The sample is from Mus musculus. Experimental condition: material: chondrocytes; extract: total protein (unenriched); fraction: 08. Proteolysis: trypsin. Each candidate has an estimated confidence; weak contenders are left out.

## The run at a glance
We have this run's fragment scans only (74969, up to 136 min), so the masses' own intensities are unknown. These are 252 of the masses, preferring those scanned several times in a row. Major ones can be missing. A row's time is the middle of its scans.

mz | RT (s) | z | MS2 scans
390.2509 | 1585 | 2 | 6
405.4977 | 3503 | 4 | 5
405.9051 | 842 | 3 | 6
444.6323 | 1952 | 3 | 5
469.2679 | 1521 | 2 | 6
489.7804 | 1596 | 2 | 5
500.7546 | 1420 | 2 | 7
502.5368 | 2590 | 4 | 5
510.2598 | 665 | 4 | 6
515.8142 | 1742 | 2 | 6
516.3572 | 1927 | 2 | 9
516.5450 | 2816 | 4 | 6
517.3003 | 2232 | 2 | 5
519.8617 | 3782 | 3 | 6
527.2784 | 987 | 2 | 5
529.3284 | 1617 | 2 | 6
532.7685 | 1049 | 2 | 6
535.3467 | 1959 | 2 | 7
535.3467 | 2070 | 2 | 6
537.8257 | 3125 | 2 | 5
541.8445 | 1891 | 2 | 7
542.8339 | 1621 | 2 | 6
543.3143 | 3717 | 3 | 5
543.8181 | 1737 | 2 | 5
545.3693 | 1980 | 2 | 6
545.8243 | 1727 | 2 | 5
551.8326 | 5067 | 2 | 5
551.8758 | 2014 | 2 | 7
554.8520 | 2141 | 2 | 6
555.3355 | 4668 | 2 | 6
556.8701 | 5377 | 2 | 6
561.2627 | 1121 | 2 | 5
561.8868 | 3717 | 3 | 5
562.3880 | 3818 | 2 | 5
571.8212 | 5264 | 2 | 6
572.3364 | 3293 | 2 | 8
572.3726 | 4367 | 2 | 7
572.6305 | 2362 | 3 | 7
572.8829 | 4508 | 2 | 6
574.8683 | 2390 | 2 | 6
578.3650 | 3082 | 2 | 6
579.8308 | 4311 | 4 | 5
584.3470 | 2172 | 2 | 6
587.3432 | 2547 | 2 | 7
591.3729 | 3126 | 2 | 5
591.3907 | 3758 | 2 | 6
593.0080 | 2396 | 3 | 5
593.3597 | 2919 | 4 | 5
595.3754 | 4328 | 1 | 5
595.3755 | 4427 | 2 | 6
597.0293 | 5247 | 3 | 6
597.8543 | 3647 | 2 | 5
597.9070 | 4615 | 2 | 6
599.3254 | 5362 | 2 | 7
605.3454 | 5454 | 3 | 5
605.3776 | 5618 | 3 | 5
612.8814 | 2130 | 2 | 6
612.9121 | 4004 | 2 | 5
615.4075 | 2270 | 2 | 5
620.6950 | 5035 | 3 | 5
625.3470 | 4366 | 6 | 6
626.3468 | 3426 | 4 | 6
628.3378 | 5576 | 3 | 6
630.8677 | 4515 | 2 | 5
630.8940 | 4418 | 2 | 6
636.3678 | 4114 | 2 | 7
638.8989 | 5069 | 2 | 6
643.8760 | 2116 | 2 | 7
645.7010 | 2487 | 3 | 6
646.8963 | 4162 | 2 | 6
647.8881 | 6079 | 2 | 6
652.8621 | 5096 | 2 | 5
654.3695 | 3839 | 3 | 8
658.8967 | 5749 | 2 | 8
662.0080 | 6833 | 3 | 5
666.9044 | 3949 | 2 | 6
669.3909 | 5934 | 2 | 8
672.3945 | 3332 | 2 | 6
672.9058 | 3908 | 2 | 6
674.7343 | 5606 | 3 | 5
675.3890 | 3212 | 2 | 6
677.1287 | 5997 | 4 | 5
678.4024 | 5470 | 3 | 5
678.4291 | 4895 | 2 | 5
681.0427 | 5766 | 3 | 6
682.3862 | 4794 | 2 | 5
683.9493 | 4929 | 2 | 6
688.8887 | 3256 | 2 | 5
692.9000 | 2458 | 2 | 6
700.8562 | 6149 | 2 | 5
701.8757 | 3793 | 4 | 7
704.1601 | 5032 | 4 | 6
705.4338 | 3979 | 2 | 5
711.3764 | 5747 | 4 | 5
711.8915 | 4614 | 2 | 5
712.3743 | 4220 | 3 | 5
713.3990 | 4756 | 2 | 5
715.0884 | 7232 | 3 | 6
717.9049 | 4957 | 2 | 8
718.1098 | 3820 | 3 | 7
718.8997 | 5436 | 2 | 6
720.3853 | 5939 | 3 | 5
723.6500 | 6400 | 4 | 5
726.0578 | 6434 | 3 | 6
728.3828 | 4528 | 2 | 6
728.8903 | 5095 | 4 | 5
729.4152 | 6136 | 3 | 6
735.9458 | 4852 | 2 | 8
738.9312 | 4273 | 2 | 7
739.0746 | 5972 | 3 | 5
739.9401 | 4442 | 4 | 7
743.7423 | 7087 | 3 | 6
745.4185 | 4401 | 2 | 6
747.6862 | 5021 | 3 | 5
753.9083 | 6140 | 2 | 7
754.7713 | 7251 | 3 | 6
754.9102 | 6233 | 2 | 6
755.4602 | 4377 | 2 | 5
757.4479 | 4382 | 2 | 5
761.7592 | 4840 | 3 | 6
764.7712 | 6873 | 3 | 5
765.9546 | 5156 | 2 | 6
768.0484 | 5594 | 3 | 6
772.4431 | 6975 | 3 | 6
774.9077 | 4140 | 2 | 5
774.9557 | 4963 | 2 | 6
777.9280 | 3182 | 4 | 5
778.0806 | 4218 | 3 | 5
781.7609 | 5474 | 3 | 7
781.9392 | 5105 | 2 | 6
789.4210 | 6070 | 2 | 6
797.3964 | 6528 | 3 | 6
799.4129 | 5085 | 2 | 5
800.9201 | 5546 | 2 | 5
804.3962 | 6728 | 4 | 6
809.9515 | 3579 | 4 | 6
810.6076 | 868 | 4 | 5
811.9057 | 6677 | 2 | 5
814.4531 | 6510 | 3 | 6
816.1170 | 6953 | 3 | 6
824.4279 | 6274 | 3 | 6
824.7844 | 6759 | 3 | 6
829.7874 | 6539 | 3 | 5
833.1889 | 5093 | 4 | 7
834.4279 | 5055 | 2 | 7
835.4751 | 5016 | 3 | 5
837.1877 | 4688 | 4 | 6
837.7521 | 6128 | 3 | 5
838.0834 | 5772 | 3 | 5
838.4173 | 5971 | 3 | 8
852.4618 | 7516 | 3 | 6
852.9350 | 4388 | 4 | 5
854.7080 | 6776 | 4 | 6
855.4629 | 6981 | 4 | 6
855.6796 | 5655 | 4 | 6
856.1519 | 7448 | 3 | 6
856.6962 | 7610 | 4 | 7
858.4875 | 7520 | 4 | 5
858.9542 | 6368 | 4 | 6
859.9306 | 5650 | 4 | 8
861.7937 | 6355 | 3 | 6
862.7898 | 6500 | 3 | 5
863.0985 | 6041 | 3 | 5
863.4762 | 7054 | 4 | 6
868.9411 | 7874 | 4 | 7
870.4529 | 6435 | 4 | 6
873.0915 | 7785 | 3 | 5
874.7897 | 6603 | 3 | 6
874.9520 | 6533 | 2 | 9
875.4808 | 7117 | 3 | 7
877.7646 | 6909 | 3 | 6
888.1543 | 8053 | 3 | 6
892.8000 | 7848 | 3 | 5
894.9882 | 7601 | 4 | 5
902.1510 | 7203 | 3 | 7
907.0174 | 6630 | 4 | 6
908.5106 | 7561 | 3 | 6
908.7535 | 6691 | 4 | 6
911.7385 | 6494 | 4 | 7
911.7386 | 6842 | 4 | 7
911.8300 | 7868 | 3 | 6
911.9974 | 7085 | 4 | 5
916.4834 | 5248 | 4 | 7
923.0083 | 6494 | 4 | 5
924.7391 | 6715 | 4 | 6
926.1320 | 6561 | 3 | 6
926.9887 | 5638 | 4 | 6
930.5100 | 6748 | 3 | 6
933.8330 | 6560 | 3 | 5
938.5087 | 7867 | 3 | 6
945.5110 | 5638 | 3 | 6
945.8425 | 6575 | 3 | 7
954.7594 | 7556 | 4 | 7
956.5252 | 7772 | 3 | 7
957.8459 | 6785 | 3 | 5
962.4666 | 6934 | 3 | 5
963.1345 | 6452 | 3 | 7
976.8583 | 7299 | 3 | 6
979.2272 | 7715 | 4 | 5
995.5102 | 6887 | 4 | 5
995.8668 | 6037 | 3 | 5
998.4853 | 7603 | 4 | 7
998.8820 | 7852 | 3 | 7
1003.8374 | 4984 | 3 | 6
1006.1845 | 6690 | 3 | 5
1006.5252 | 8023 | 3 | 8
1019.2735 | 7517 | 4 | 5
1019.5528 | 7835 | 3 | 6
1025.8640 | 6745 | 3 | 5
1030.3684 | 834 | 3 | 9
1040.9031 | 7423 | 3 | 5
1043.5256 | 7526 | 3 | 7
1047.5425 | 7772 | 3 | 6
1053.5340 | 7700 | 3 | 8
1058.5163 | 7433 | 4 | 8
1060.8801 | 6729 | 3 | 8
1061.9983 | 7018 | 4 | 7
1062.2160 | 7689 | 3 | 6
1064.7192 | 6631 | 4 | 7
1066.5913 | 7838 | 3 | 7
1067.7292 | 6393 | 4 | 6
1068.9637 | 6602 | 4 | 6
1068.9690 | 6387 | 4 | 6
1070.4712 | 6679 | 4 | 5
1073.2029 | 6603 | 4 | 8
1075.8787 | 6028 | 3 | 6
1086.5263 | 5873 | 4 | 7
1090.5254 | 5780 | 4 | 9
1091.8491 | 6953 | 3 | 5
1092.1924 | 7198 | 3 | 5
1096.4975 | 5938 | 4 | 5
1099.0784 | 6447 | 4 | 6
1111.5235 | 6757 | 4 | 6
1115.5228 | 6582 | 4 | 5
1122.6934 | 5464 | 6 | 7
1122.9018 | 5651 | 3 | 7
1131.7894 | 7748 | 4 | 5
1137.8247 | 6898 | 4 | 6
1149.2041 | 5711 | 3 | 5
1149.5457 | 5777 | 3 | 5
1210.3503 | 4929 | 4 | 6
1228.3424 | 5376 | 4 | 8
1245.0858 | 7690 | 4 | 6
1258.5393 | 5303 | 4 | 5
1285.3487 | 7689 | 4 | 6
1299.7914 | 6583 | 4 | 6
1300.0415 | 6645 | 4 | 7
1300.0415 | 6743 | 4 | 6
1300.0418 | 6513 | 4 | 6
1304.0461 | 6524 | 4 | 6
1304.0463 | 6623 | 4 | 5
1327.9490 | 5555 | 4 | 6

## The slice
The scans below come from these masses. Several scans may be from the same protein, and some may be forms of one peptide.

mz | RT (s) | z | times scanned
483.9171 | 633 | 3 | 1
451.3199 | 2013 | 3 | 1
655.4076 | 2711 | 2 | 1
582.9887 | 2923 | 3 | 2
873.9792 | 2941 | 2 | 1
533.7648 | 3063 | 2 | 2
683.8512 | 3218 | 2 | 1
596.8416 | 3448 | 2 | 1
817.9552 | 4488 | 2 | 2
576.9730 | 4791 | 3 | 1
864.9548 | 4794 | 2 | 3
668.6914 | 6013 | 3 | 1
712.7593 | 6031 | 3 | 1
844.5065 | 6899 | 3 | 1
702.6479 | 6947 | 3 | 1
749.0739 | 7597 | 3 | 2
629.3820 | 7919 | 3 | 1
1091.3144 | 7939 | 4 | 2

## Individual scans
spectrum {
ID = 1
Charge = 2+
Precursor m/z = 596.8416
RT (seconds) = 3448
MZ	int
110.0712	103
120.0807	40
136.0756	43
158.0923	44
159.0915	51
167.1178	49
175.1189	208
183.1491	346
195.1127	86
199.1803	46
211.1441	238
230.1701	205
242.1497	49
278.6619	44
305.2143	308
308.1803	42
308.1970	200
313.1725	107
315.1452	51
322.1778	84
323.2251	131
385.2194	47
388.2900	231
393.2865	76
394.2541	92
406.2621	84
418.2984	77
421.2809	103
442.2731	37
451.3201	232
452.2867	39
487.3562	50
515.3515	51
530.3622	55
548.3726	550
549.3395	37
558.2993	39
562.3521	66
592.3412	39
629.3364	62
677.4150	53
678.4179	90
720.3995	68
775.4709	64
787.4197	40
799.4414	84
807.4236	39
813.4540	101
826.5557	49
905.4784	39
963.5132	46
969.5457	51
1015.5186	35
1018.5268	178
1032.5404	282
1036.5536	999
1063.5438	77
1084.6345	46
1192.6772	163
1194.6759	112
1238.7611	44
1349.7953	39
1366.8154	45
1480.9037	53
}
Top candidate: (tmtpro)-TWQANLR (confidence 90%)
Peak assignments:
158.0923	y1-NH3
159.0915	immonium W
175.1189	y1
305.2143	whole tag
385.2194	y3-NH3
406.2621	b1
592.3412	b2
720.3995	b3
787.4197	y6
905.4784	b5
1192.6772	p

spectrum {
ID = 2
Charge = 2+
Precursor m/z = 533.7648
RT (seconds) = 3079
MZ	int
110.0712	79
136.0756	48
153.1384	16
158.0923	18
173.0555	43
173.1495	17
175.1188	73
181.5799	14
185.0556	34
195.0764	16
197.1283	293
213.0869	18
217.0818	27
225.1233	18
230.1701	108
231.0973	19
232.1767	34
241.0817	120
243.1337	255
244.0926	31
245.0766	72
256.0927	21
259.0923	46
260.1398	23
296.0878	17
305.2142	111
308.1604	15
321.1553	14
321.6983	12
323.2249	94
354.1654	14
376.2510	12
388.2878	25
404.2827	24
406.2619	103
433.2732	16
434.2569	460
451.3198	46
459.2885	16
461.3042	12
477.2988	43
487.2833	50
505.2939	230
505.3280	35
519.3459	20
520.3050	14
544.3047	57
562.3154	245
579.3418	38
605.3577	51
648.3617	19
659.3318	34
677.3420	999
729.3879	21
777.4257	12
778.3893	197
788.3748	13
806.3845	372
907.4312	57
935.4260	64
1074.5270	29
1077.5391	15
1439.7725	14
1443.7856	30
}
Top candidate: (tmtpro)-EAGDEEI (confidence 95%)
Peak assignments:
173.0555	internal GD
217.0818	internal DE-CO
231.0973	internal EE-CO
241.0817	internal EE-H2O
243.1337	y2-H2O
244.0926	internal AGD
245.0766	internal DE
259.0923	internal EE
305.2142	whole tag
406.2619	a1
434.2569	b1
477.2988	a2
487.2833	b2-H2O
505.2939	b2
544.3047	b3-H2O
562.3154	b3
659.3318	b4-H2O
677.3420	b4
778.3893	a5
788.3748	b5-H2O
806.3845	b5
907.4312	a6
935.4260	b6

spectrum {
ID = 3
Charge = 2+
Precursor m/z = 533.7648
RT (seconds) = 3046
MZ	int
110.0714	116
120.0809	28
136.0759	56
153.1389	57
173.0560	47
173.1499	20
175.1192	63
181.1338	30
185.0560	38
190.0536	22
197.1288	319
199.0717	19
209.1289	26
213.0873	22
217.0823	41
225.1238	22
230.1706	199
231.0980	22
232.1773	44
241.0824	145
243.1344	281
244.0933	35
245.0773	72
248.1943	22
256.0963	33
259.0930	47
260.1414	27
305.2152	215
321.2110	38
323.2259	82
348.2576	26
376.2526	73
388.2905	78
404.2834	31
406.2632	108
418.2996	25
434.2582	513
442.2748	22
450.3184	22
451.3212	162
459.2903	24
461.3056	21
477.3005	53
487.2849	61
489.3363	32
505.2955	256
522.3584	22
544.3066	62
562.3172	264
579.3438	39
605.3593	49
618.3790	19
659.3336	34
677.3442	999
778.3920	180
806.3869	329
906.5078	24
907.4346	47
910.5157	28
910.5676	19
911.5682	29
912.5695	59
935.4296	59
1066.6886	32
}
Same precursor as scan 2. The peaks in common include scan 2's b1, b2, b3, b4, b5 and b6.
Top candidate: (tmtpro)-EAGDEEI (confidence 95%)
Peak assignments:
173.0560	internal GD
217.0823	internal DE-CO
231.0980	internal EE-CO
241.0824	internal EE-H2O
243.1344	y2-H2O
244.0933	internal AGD
245.0773	internal DE
259.0930	internal EE
305.2152	whole tag
406.2632	a1
434.2582	b1
477.3005	a2
487.2849	b2-H2O
505.2955	b2
544.3066	b3-H2O
562.3172	b3
659.3336	b4-H2O
677.3442	b4
778.3920	a5
806.3869	b5
907.4346	a6
935.4296	b6

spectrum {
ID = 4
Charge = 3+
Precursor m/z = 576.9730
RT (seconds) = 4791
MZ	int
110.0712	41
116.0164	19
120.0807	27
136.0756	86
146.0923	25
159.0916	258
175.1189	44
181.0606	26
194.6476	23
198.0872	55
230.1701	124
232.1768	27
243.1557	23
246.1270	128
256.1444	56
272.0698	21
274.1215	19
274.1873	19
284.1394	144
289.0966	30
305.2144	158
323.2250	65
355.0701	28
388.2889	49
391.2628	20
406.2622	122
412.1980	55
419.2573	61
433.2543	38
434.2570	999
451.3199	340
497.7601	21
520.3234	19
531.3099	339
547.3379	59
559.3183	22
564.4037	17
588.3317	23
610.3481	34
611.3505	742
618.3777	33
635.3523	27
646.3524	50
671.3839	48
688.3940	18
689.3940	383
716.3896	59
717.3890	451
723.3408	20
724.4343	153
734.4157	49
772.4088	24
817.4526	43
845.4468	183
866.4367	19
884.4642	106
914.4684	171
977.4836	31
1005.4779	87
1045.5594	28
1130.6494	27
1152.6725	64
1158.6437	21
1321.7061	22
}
Top candidate: (tmtpro)-EPWQC(cam)IC(cam)K(tmtpro) (confidence 99%)
Peak assignments:
159.0916	immonium W
246.1270	internal C(cam)I-CO
256.1444	internal PW-CO
274.1215	internal C(cam)I
284.1394	internal PW
289.0966	internal QC(cam)
305.2144	whole tag
406.2622	a1
412.1980	internal PWQ
434.2570	b1
451.3199	y1
531.3099	b2
611.3505	y2
689.3940	a3
717.3890	b3
724.4343	y3
817.4526	a4
845.4468	b4
884.4642	y4
977.4836	a5
1005.4779	b5

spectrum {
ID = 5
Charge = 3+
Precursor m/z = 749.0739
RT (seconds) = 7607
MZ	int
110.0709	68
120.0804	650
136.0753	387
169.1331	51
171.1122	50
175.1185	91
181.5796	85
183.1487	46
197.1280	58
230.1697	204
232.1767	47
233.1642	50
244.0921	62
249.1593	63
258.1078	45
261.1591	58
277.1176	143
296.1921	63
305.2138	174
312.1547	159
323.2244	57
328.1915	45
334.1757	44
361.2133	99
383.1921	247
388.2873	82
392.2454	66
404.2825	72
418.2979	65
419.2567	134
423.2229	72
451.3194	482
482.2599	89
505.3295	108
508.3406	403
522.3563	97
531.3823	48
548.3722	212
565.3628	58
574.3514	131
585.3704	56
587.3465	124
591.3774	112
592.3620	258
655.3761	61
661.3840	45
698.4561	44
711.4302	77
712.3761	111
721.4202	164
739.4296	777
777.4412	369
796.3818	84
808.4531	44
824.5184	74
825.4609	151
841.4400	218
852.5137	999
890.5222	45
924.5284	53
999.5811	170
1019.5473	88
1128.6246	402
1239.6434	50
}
Top candidate: (tmtpro)-SLSFLFEYIGEM(ox)GK(tmtpro) (confidence 99%)
Peak assignments:
120.0804	immonium F
136.0753	immonium Y
171.1122	internal IG
233.1642	internal FL-CO
261.1591	internal FL
277.1176	internal FE
296.1921	y3-CH4SO++
305.2138	whole tag
328.1915	y3++
334.1757	internal YIG
392.2454	b1
451.3194	y1
505.3295	b2
508.3406	y2
574.3514	b3-H2O
591.3774	y3-CH4SO
592.3620	b3
655.3761	y3
711.4302	a4
721.4202	b4-H2O
739.4296	b4
777.4412	y5-CH4SO
824.5184	a5
841.4400	y5
852.5137	b5
890.5222	y6-CH4SO
999.5811	b6
1128.6246	b7

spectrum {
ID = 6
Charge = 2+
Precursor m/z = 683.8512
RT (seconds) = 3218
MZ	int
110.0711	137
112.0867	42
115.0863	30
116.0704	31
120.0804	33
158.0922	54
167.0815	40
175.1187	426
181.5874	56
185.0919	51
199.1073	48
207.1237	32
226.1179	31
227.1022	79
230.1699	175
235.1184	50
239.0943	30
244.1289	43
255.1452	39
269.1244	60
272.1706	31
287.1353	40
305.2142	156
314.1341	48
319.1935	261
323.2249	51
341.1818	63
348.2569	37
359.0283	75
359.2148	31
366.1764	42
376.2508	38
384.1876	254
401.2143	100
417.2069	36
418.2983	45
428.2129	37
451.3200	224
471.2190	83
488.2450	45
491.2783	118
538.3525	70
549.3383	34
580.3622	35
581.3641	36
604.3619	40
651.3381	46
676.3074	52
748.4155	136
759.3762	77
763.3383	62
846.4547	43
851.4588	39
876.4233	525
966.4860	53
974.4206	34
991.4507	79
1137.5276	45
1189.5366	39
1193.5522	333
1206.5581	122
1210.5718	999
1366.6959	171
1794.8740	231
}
Top candidate: (tmtpro)-ADLSGMSPER (confidence 99%)
Peak assignments:
112.0867	immonium R-NH3
158.0922	y1-NH3
175.1187	y1
287.1353	y2-NH3
305.2142	whole tag
314.1341	internal SPE
348.2569	a1
376.2508	b1
384.1876	y3-NH3
401.2143	y3
471.2190	y4-NH3
488.2450	y4
491.2783	b2
604.3619	b3
676.3074	y6
748.4155	b5
763.3383	y7
876.4233	y8
966.4860	b7
974.4206	y9-NH3
991.4507	y9
1366.6959	p

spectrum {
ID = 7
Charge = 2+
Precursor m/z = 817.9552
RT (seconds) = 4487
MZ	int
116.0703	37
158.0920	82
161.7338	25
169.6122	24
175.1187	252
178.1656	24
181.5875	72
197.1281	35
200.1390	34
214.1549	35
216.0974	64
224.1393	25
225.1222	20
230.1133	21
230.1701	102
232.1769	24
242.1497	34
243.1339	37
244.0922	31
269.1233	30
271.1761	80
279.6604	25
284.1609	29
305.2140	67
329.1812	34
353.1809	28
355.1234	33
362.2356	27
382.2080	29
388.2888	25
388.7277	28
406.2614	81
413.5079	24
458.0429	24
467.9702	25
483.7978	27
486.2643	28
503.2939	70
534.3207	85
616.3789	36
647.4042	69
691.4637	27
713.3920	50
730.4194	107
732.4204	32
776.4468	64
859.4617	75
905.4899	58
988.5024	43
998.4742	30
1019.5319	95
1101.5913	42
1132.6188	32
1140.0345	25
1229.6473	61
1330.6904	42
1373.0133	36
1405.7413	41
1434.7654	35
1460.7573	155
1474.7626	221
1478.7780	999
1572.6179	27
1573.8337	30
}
Top candidate: (tmtpro)-TQLEENISQLR (confidence 99%)
Peak assignments:
158.0920	y1-NH3
175.1187	y1
271.1761	y2-NH3
305.2140	whole tag
329.1812	internal ISQ
406.2614	b1
486.2643	y4-NH3
503.2939	y4
534.3207	b2
616.3789	y5
647.4042	b3
713.3920	y6-NH3
730.4194	y6
776.4468	b4
859.4617	y7
905.4899	b5
988.5024	y8
1019.5319	b6
1101.5913	y9
1132.6188	b7
1229.6473	y10
1330.6904	b9-NH3

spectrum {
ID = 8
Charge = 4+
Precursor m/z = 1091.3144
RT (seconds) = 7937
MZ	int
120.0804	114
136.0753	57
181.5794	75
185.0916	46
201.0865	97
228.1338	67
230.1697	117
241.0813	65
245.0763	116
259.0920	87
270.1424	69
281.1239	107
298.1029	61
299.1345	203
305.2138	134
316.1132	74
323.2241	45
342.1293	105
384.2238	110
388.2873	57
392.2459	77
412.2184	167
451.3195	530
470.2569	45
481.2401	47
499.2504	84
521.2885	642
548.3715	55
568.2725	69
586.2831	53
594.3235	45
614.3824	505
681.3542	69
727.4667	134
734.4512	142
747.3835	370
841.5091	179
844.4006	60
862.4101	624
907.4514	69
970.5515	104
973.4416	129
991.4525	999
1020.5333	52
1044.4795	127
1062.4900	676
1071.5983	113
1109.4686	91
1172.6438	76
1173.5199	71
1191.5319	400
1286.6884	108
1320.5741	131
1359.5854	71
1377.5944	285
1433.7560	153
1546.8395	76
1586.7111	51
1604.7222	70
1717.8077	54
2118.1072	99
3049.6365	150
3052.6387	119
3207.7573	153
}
Top candidate: (tmtpro)-SEPEDEAEEGLGGLPSNISSISSLLLFNTTENLYK(tmtpro) (confidence 99%)
Peak assignments:
120.0804	immonium F
136.0753	immonium Y
185.0916	internal PS
201.0865	internal EA
228.1338	internal NI
241.0813	internal EE-H2O
245.0763	internal ED
259.0920	internal EE
281.1239	internal PSN-H2O
298.1029	internal DEA-H2O
299.1345	internal PSN
305.2138	whole tag
316.1132	internal DEA
342.1293	internal PED
392.2459	b1
412.2184	internal LPSN
451.3195	y1
499.2504	internal PSNIS
521.2885	b2
586.2831	internal PSNISS
614.3824	y2
727.4667	y3
747.3835	b4
841.5091	y4
844.4006	b5-H2O
862.4101	b5
970.5515	y5
973.4416	b6-H2O
991.4525	b6
1044.4795	b7-H2O
1062.4900	b7
1071.5983	y6
1172.6438	y7
1173.5199	b8-H2O
1191.5319	b8
1286.6884	y8
1320.5741	b9
1359.5854	b10-H2O
1377.5944	b10
1433.7560	y9
1546.8395	y10
1586.7111	b13-H2O
1604.7222	b13
1717.8077	b14

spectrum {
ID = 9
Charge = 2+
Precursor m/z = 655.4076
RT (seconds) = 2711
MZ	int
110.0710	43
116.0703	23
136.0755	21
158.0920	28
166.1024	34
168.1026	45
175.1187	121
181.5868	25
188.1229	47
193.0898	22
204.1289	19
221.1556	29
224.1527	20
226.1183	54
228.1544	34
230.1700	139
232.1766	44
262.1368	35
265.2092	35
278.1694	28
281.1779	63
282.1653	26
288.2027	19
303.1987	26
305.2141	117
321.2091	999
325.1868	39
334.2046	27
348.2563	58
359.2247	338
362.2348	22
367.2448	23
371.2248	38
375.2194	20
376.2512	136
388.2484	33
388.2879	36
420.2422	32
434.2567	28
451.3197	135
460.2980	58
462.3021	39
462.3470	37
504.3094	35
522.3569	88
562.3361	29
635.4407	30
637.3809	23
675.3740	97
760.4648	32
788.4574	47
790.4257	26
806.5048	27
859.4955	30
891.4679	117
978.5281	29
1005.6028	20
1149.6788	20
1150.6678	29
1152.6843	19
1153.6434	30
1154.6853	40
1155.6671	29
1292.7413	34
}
Top candidate: (tmtpro)-AQGNLAK(tmtpro) (confidence 99%)
Peak assignments:
305.2141	whole tag
348.2563	a1
376.2512	b1
451.3197	y1
504.3094	b2
522.3569	y2
635.4407	y3
675.3740	b4
760.4648	a5
788.4574	b5
806.5048	y5
859.4955	b6

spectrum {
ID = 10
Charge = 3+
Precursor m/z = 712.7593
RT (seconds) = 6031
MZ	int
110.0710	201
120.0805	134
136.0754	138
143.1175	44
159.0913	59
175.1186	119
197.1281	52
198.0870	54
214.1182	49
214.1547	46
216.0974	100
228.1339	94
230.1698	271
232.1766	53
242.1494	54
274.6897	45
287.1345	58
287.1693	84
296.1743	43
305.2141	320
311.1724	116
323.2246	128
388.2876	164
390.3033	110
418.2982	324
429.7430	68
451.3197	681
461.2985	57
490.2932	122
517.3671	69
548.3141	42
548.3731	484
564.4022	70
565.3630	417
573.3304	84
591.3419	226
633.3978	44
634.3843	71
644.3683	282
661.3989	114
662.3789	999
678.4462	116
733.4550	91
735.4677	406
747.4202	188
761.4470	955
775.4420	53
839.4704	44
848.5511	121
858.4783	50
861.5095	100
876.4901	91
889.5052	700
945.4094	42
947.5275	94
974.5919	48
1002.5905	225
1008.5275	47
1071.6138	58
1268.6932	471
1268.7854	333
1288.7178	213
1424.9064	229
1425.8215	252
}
Top candidate: (tmtpro)-GQTAVQISQALGLNK(tmtpro) (confidence 99%)
Peak assignments:
198.0870	internal SQ-H2O
214.1547	internal QI-CO
216.0974	internal SQ
228.1339	internal VQ
242.1494	internal QI
287.1345	internal SQA
305.2141	whole tag
451.3197	y1
490.2932	b2
565.3630	y2
573.3304	b3-H2O
591.3419	b3
634.3843	a4
644.3683	b4-H2O
662.3789	b4
678.4462	y3
733.4550	a5
735.4677	y4
761.4470	b5
848.5511	y5
861.5095	a6
889.5052	b6
974.5919	a7
1002.5905	b7
1071.6138	b8-H2O
1288.7178	b10

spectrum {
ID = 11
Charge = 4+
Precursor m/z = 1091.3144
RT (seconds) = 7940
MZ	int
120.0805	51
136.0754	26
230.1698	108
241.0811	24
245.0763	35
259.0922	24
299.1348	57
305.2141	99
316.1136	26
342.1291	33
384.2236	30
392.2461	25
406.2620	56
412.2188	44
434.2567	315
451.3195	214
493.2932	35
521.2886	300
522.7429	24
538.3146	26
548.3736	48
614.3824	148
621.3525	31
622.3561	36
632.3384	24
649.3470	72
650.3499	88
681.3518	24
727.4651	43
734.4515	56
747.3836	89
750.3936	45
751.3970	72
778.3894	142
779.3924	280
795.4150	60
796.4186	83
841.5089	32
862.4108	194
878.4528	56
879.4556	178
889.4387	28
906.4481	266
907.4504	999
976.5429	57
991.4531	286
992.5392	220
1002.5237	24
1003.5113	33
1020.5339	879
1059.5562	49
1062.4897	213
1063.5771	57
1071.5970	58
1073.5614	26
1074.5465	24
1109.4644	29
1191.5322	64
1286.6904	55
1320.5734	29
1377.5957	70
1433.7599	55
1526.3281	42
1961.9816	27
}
Same precursor as scan 8 and at about the same time. Shared peaks include scan 8's b10, y1, y2, y3, y4, y6, y8 and y9.
Top candidate: (tmtpro)-SEPEDEAEEGLGGLPSNISSISSLLLFNTTENLYK(tmtpro) (confidence 90%)
Peak assignments:
120.0805	immonium F
136.0754	immonium Y
299.1348	internal PSN
305.2141	whole tag
316.1136	internal DEA
342.1291	internal PED
392.2461	b1
412.2188	internal LPSN
451.3195	y1
493.2932	a2
521.2886	b2
614.3824	y2
727.4651	y3
747.3836	b4
841.5089	y4
862.4108	b5
991.4531	b6
1062.4897	b7
1071.5970	y6
1191.5322	b8
1286.6904	y8
1320.5734	b9
1377.5957	b10
1433.7599	y9

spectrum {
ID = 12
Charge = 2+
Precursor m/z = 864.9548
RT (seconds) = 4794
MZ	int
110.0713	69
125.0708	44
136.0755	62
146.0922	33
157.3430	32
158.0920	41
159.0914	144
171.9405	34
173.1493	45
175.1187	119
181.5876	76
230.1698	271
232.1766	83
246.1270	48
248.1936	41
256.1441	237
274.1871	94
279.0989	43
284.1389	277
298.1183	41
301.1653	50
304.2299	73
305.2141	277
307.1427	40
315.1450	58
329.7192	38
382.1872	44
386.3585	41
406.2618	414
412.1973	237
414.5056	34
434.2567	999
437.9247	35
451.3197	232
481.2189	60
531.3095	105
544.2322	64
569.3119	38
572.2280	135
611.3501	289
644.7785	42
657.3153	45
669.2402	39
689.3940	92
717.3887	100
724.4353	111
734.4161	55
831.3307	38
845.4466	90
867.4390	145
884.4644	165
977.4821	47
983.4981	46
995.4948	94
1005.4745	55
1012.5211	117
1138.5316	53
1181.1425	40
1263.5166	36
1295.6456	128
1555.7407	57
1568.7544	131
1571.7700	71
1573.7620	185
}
The same neutral mass as scan 4, at another charge and at about the same time. Shared peaks include that scan's b2, b3, b4, b5, y1, y2, y3 and y4.
Top candidate: (tmtpro)-EPWQC(cam)IC(cam)K(tmtpro) (confidence 99%)
Peak assignments:
159.0914	immonium W
256.1441	internal PW-CO
284.1389	internal PW
305.2141	whole tag
315.1450	internal WQ
406.2618	a1
412.1973	internal PWQ
434.2567	b1
451.3197	y1
531.3095	b2
572.2280	internal PWQC(cam)
611.3501	y2
689.3940	a3
717.3887	b3
724.4353	y3
845.4466	b4
867.4390	y4-NH3
884.4644	y4
977.4821	a5
995.4948	y5-NH3
1005.4745	b5
1012.5211	y5
1295.6456	y7

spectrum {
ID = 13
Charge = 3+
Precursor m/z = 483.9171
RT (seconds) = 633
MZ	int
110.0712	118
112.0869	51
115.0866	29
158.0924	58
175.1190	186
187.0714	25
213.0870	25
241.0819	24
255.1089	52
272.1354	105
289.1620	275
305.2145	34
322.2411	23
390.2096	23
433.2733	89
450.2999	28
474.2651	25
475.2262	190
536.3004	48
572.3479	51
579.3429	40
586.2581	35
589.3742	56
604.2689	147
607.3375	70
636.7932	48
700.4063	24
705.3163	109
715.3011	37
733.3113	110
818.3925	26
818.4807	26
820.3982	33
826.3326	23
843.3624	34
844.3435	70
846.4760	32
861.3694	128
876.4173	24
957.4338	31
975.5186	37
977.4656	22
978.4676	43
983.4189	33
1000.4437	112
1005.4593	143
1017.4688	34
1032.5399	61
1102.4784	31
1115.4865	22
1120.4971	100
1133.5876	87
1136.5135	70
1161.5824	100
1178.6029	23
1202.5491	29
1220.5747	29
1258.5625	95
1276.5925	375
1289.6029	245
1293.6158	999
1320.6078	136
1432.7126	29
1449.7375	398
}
Top candidate: (tmtpro)-QRQEEGENR (confidence 99%)
Peak assignments:
112.0869	immonium R-NH3
158.0924	y1-NH3
175.1190	y1
272.1354	y2-NH3
289.1620	y2
305.2145	whole tag
433.2733	b1
475.2262	y4
572.3479	b2-NH3
586.2581	y5-H2O
589.3742	b2
604.2689	y5
700.4063	b3-NH3
715.3011	y6-H2O
733.3113	y6
818.4807	a4
843.3624	y7-H2O
844.3435	y7-NH3
846.4760	b4
861.3694	y7
975.5186	b5
1000.4437	y8-NH3
1017.4688	y8
1032.5399	b6
1133.5876	a7
1161.5824	b7
1449.7375	p

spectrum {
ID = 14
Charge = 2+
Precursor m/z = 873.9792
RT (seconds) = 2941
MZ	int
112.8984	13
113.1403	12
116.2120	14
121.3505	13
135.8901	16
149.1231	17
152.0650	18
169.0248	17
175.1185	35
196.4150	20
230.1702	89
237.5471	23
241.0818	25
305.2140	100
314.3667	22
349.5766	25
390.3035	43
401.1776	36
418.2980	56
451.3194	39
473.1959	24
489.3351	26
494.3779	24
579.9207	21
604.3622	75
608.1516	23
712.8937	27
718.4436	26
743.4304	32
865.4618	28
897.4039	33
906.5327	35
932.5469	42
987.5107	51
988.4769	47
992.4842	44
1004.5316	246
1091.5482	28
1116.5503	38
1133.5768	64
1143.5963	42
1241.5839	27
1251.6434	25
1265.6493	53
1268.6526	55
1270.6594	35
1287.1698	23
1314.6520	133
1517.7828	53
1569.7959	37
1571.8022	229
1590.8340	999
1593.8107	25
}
Top candidate: (tmtpro)-IADREDEYK(tmtpro) (confidence 99%)
Peak assignments:
305.2140	whole tag
390.3035	a1
401.1776	internal DRE
418.2980	b1
451.3194	y1
489.3351	b2
604.3622	b3
743.4304	y3
865.4618	p-NH3++
1004.5316	b6
1116.5503	b7-NH3
1133.5768	b7
1143.5963	y6

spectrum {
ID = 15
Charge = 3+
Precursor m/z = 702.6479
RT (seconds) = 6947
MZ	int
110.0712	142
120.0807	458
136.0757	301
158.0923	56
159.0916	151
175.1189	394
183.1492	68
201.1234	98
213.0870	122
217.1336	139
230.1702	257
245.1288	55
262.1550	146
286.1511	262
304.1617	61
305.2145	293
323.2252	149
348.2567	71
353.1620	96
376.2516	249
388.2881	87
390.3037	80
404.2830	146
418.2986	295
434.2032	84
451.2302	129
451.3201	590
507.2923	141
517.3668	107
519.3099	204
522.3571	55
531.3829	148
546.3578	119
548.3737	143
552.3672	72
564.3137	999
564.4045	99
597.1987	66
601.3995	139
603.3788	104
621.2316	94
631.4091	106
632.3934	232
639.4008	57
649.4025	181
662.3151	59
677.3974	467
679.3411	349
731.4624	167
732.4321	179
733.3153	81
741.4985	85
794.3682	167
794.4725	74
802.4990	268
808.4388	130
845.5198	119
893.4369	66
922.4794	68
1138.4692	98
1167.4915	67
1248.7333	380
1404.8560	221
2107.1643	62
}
Top candidate: none found

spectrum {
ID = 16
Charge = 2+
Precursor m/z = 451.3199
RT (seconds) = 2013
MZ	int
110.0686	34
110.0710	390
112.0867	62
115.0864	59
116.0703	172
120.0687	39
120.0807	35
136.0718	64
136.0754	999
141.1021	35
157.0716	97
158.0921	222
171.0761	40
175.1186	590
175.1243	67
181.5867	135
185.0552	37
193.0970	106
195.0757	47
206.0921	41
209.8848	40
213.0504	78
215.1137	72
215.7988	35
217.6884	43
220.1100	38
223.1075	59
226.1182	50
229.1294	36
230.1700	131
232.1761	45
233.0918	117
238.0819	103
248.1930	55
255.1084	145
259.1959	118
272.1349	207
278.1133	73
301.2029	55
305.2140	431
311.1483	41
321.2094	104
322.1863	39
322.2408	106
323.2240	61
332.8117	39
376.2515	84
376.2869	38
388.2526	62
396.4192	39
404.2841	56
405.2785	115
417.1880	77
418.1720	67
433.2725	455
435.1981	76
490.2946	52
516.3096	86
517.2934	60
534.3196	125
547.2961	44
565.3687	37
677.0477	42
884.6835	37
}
Top candidate: no reliable match

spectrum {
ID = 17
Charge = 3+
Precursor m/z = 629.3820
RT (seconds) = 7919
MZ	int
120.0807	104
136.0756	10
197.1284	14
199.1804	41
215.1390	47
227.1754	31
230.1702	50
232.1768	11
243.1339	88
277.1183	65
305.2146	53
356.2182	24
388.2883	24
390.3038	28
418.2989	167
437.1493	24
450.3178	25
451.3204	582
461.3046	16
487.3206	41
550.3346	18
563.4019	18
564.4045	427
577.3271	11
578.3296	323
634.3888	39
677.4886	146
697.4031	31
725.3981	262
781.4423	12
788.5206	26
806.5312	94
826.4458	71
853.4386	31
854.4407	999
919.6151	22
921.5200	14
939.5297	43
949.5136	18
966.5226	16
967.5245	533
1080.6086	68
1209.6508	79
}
Top candidate: (tmtpro)-IC(cam)FELLELLK(tmtpro) (confidence 99%)
Peak assignments:
120.0807	immonium F
199.1804	internal LL-CO
215.1390	internal EL-CO
227.1754	internal LL
243.1339	internal EL
277.1183	internal FE
305.2146	whole tag
356.2182	internal ELL
390.3038	a1
418.2989	b1
437.1493	internal C(cam)FE
451.3204	y1
550.3346	a2
564.4045	y2
578.3296	b2
677.4886	y3
697.4031	a3
725.3981	b3
788.5206	y4-H2O
806.5312	y4
826.4458	a4
854.4407	b4
919.6151	y5
939.5297	a5
949.5136	b5-H2O
967.5245	b5
1080.6086	b6
1209.6508	b7

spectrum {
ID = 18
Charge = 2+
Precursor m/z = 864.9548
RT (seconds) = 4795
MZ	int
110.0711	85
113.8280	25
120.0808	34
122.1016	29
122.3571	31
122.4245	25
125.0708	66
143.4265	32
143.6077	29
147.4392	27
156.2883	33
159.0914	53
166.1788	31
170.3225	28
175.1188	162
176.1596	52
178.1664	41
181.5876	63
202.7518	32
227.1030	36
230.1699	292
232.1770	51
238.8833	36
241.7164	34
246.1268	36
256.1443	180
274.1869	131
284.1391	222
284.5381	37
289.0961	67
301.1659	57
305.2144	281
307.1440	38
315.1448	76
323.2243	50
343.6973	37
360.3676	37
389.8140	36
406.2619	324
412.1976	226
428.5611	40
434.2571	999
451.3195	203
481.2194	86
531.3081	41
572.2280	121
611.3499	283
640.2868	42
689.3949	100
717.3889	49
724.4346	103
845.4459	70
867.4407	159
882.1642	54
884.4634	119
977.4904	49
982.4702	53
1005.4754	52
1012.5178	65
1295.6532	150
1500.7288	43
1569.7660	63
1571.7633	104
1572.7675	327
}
Same precursor as scan 12 and at about the same time. Shared peaks include scan 12's b4, b5, y1, y2, y3, y4, y5 and y7.
Top candidate: (tmtpro)-EPWQC(cam)IC(cam)K(tmtpro) (confidence 99%)
Peak assignments:
159.0914	immonium W
256.1443	internal PW-CO
284.1391	internal PW
289.0961	internal QC(cam)
305.2144	whole tag
315.1448	internal WQ
406.2619	a1
412.1976	internal PWQ
434.2571	b1
451.3195	y1
531.3081	b2
572.2280	internal PWQC(cam)
611.3499	y2
689.3949	a3
717.3889	b3
724.4346	y3
845.4459	b4
867.4407	y4-NH3
884.4634	y4
1005.4754	b5
1012.5178	y5
1295.6532	y7

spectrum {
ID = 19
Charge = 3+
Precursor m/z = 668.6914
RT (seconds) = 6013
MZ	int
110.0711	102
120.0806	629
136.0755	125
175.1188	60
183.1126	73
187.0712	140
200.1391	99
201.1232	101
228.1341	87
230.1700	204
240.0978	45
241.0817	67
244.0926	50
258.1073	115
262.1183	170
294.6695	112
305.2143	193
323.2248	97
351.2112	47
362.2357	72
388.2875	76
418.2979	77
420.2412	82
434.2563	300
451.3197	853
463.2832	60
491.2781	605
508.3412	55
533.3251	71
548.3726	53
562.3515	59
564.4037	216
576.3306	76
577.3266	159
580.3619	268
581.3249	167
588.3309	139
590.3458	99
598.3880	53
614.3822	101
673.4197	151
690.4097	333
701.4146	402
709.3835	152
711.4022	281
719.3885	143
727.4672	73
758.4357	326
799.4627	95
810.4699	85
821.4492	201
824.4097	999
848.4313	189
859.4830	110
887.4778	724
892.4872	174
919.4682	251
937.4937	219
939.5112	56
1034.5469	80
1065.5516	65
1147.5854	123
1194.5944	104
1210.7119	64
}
Top candidate: (tmtpro)-EFQDLQEVMEK(tmtpro) (confidence 99%)
Peak assignments:
120.0806	immonium F
305.2143	whole tag
434.2563	b1
451.3197	y1
562.3515	y2-H2O
580.3619	y2
581.3249	b2
709.3835	b3
711.4022	y3
810.4699	y4
824.4097	b4
937.4937	b5
939.5112	y5
1065.5516	b6
1194.5944	b7
Further peaks fit a co-eluting peptide: (tmtpro)-DLGEEALNEYLK(tmtpro), 3+, precursor 668.04. Ions: b2 533.3251, y2 564.4037, b3 590.3458, b4 719.3885, y3 727.4672, b5 848.4313, b6 919.4682

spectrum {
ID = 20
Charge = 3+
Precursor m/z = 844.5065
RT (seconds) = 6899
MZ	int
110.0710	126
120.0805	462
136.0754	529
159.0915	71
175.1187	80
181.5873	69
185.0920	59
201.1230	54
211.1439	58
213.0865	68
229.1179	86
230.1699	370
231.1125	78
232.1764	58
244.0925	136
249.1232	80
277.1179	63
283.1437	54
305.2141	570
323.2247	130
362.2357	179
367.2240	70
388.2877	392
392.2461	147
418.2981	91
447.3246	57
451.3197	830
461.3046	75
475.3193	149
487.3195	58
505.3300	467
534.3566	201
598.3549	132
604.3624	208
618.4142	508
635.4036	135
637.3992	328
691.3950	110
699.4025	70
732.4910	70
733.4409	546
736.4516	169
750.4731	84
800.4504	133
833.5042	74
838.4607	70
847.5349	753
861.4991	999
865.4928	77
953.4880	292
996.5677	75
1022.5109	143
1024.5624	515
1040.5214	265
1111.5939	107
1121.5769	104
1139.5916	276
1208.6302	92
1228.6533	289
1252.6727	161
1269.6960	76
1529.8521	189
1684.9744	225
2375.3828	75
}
Top candidate: (tmtpro)-GIESFDSVLK(tmtpro)PLWK(tmtpro) (confidence 99%)
Peak assignments:
120.0805	immonium F
159.0915	immonium W
305.2141	whole tag
362.2357	b1
447.3246	a2
451.3197	y1
475.3193	b2
604.3624	b3
637.3992	y2
691.3950	b4
732.4910	internal SVLK(tmtpro)
838.4607	b5
847.5349	y4
953.4880	b6
1022.5109	b7-H2O
1040.5214	b7
1111.5939	a8
1121.5769	b8-H2O
1139.5916	b8
1252.6727	b9
1684.9744	b10

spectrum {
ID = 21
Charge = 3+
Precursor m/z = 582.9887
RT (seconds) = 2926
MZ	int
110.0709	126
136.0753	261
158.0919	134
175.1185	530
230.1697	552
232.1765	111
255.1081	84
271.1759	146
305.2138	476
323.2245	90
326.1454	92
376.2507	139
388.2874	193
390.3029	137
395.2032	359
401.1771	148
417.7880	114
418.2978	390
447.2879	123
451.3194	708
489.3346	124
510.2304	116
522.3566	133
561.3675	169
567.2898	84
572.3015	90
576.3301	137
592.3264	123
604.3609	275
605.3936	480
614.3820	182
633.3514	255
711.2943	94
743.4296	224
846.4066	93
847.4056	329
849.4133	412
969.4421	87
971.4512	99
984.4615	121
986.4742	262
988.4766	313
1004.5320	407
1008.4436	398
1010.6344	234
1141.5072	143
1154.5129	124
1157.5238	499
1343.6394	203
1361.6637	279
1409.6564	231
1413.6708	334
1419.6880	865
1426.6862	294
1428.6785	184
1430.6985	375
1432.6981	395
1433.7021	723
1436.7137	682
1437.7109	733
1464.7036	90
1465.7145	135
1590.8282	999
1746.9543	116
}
Same neutral mass as scan 14, in a different charge state and at about the same time. The peaks in common include scan 14's b1, b2, b3, b6, y1 and y3.
Top candidate: (tmtpro)-IADREDEYK(tmtpro) (confidence 99%)
Peak assignments:
136.0753	immonium Y
305.2138	whole tag
390.3029	a1
418.2978	b1
451.3194	y1
489.3346	b2
567.2898	b7++
572.3015	y6++
604.3609	b3
614.3820	y2
743.4296	y3
1004.5320	b6
1746.9543	p

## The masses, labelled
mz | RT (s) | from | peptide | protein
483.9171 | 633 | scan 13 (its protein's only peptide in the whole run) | (tmtpro)-QRQEEGENR | Lmbrd2 (rests on one peptide)
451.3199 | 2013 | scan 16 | unlabelled | -
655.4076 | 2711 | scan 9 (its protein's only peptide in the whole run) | (tmtpro)-AQGNLAK(tmtpro) | Plekhh2 (rests on one peptide)
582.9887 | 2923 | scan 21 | (tmtpro)-IADREDEYK(tmtpro) | Sf3b1
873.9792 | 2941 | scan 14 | (tmtpro)-IADREDEYK(tmtpro) | Sf3b1
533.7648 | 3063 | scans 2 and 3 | (tmtpro)-EAGDEEI | Dlk1
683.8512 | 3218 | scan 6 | (tmtpro)-ADLSGMSPER | Serpinb9
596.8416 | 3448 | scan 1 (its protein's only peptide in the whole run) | (tmtpro)-TWQANLR | Eif4e (rests on one peptide)
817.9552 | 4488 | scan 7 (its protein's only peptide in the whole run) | (tmtpro)-TQLEENISQLR | Apoo (rests on one peptide)
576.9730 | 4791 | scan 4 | (tmtpro)-EPWQC(cam)IC(cam)K(tmtpro) | Dlk1
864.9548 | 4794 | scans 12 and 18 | (tmtpro)-EPWQC(cam)IC(cam)K(tmtpro) | Dlk1
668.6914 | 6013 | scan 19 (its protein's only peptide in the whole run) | (tmtpro)-EFQDLQEVMEK(tmtpro) | Gle1 (rests on one peptide)
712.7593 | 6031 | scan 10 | (tmtpro)-GQTAVQISQALGLNK(tmtpro) | Serpinb9
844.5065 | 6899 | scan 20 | (tmtpro)-GIESFDSVLK(tmtpro)PLWK(tmtpro) | Sf3b1
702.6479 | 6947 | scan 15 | unlabelled | -
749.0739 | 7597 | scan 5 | (tmtpro)-SLSFLFEYIGEM(ox)GK(tmtpro) | Sf3b1
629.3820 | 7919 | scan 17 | (tmtpro)-IC(cam)FELLELLK(tmtpro) | Sf3b1
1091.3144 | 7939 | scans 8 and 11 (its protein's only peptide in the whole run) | (tmtpro)-SEPEDEAEEGLGGLPSNISSISSLLLFNTTENLYK(tmtpro) | Washc1 (rests on one peptide)

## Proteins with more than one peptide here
- Scans 2, 3, 4, 12 and 18: 2 peptides of Protein delta homolog 1 (Dlk1, Q09163). These scans cover residues 70-77 and 379-385 of its 385 residues.
- Scans 5, 14, 17, 20 and 21: 4 peptides of Splicing factor 3B subunit 1 (Sf3b1, Q99NB9). These scans cover residues 112-120, 720-733, 1058-1067 and 1150-1163 of its 1304 residues.
- Scans 6 and 10: 2 peptides of Leukocyte elastase inhibitor (Serpinb9, O08797). These scans cover residues 48-62 and 298-307 of its 374 residues.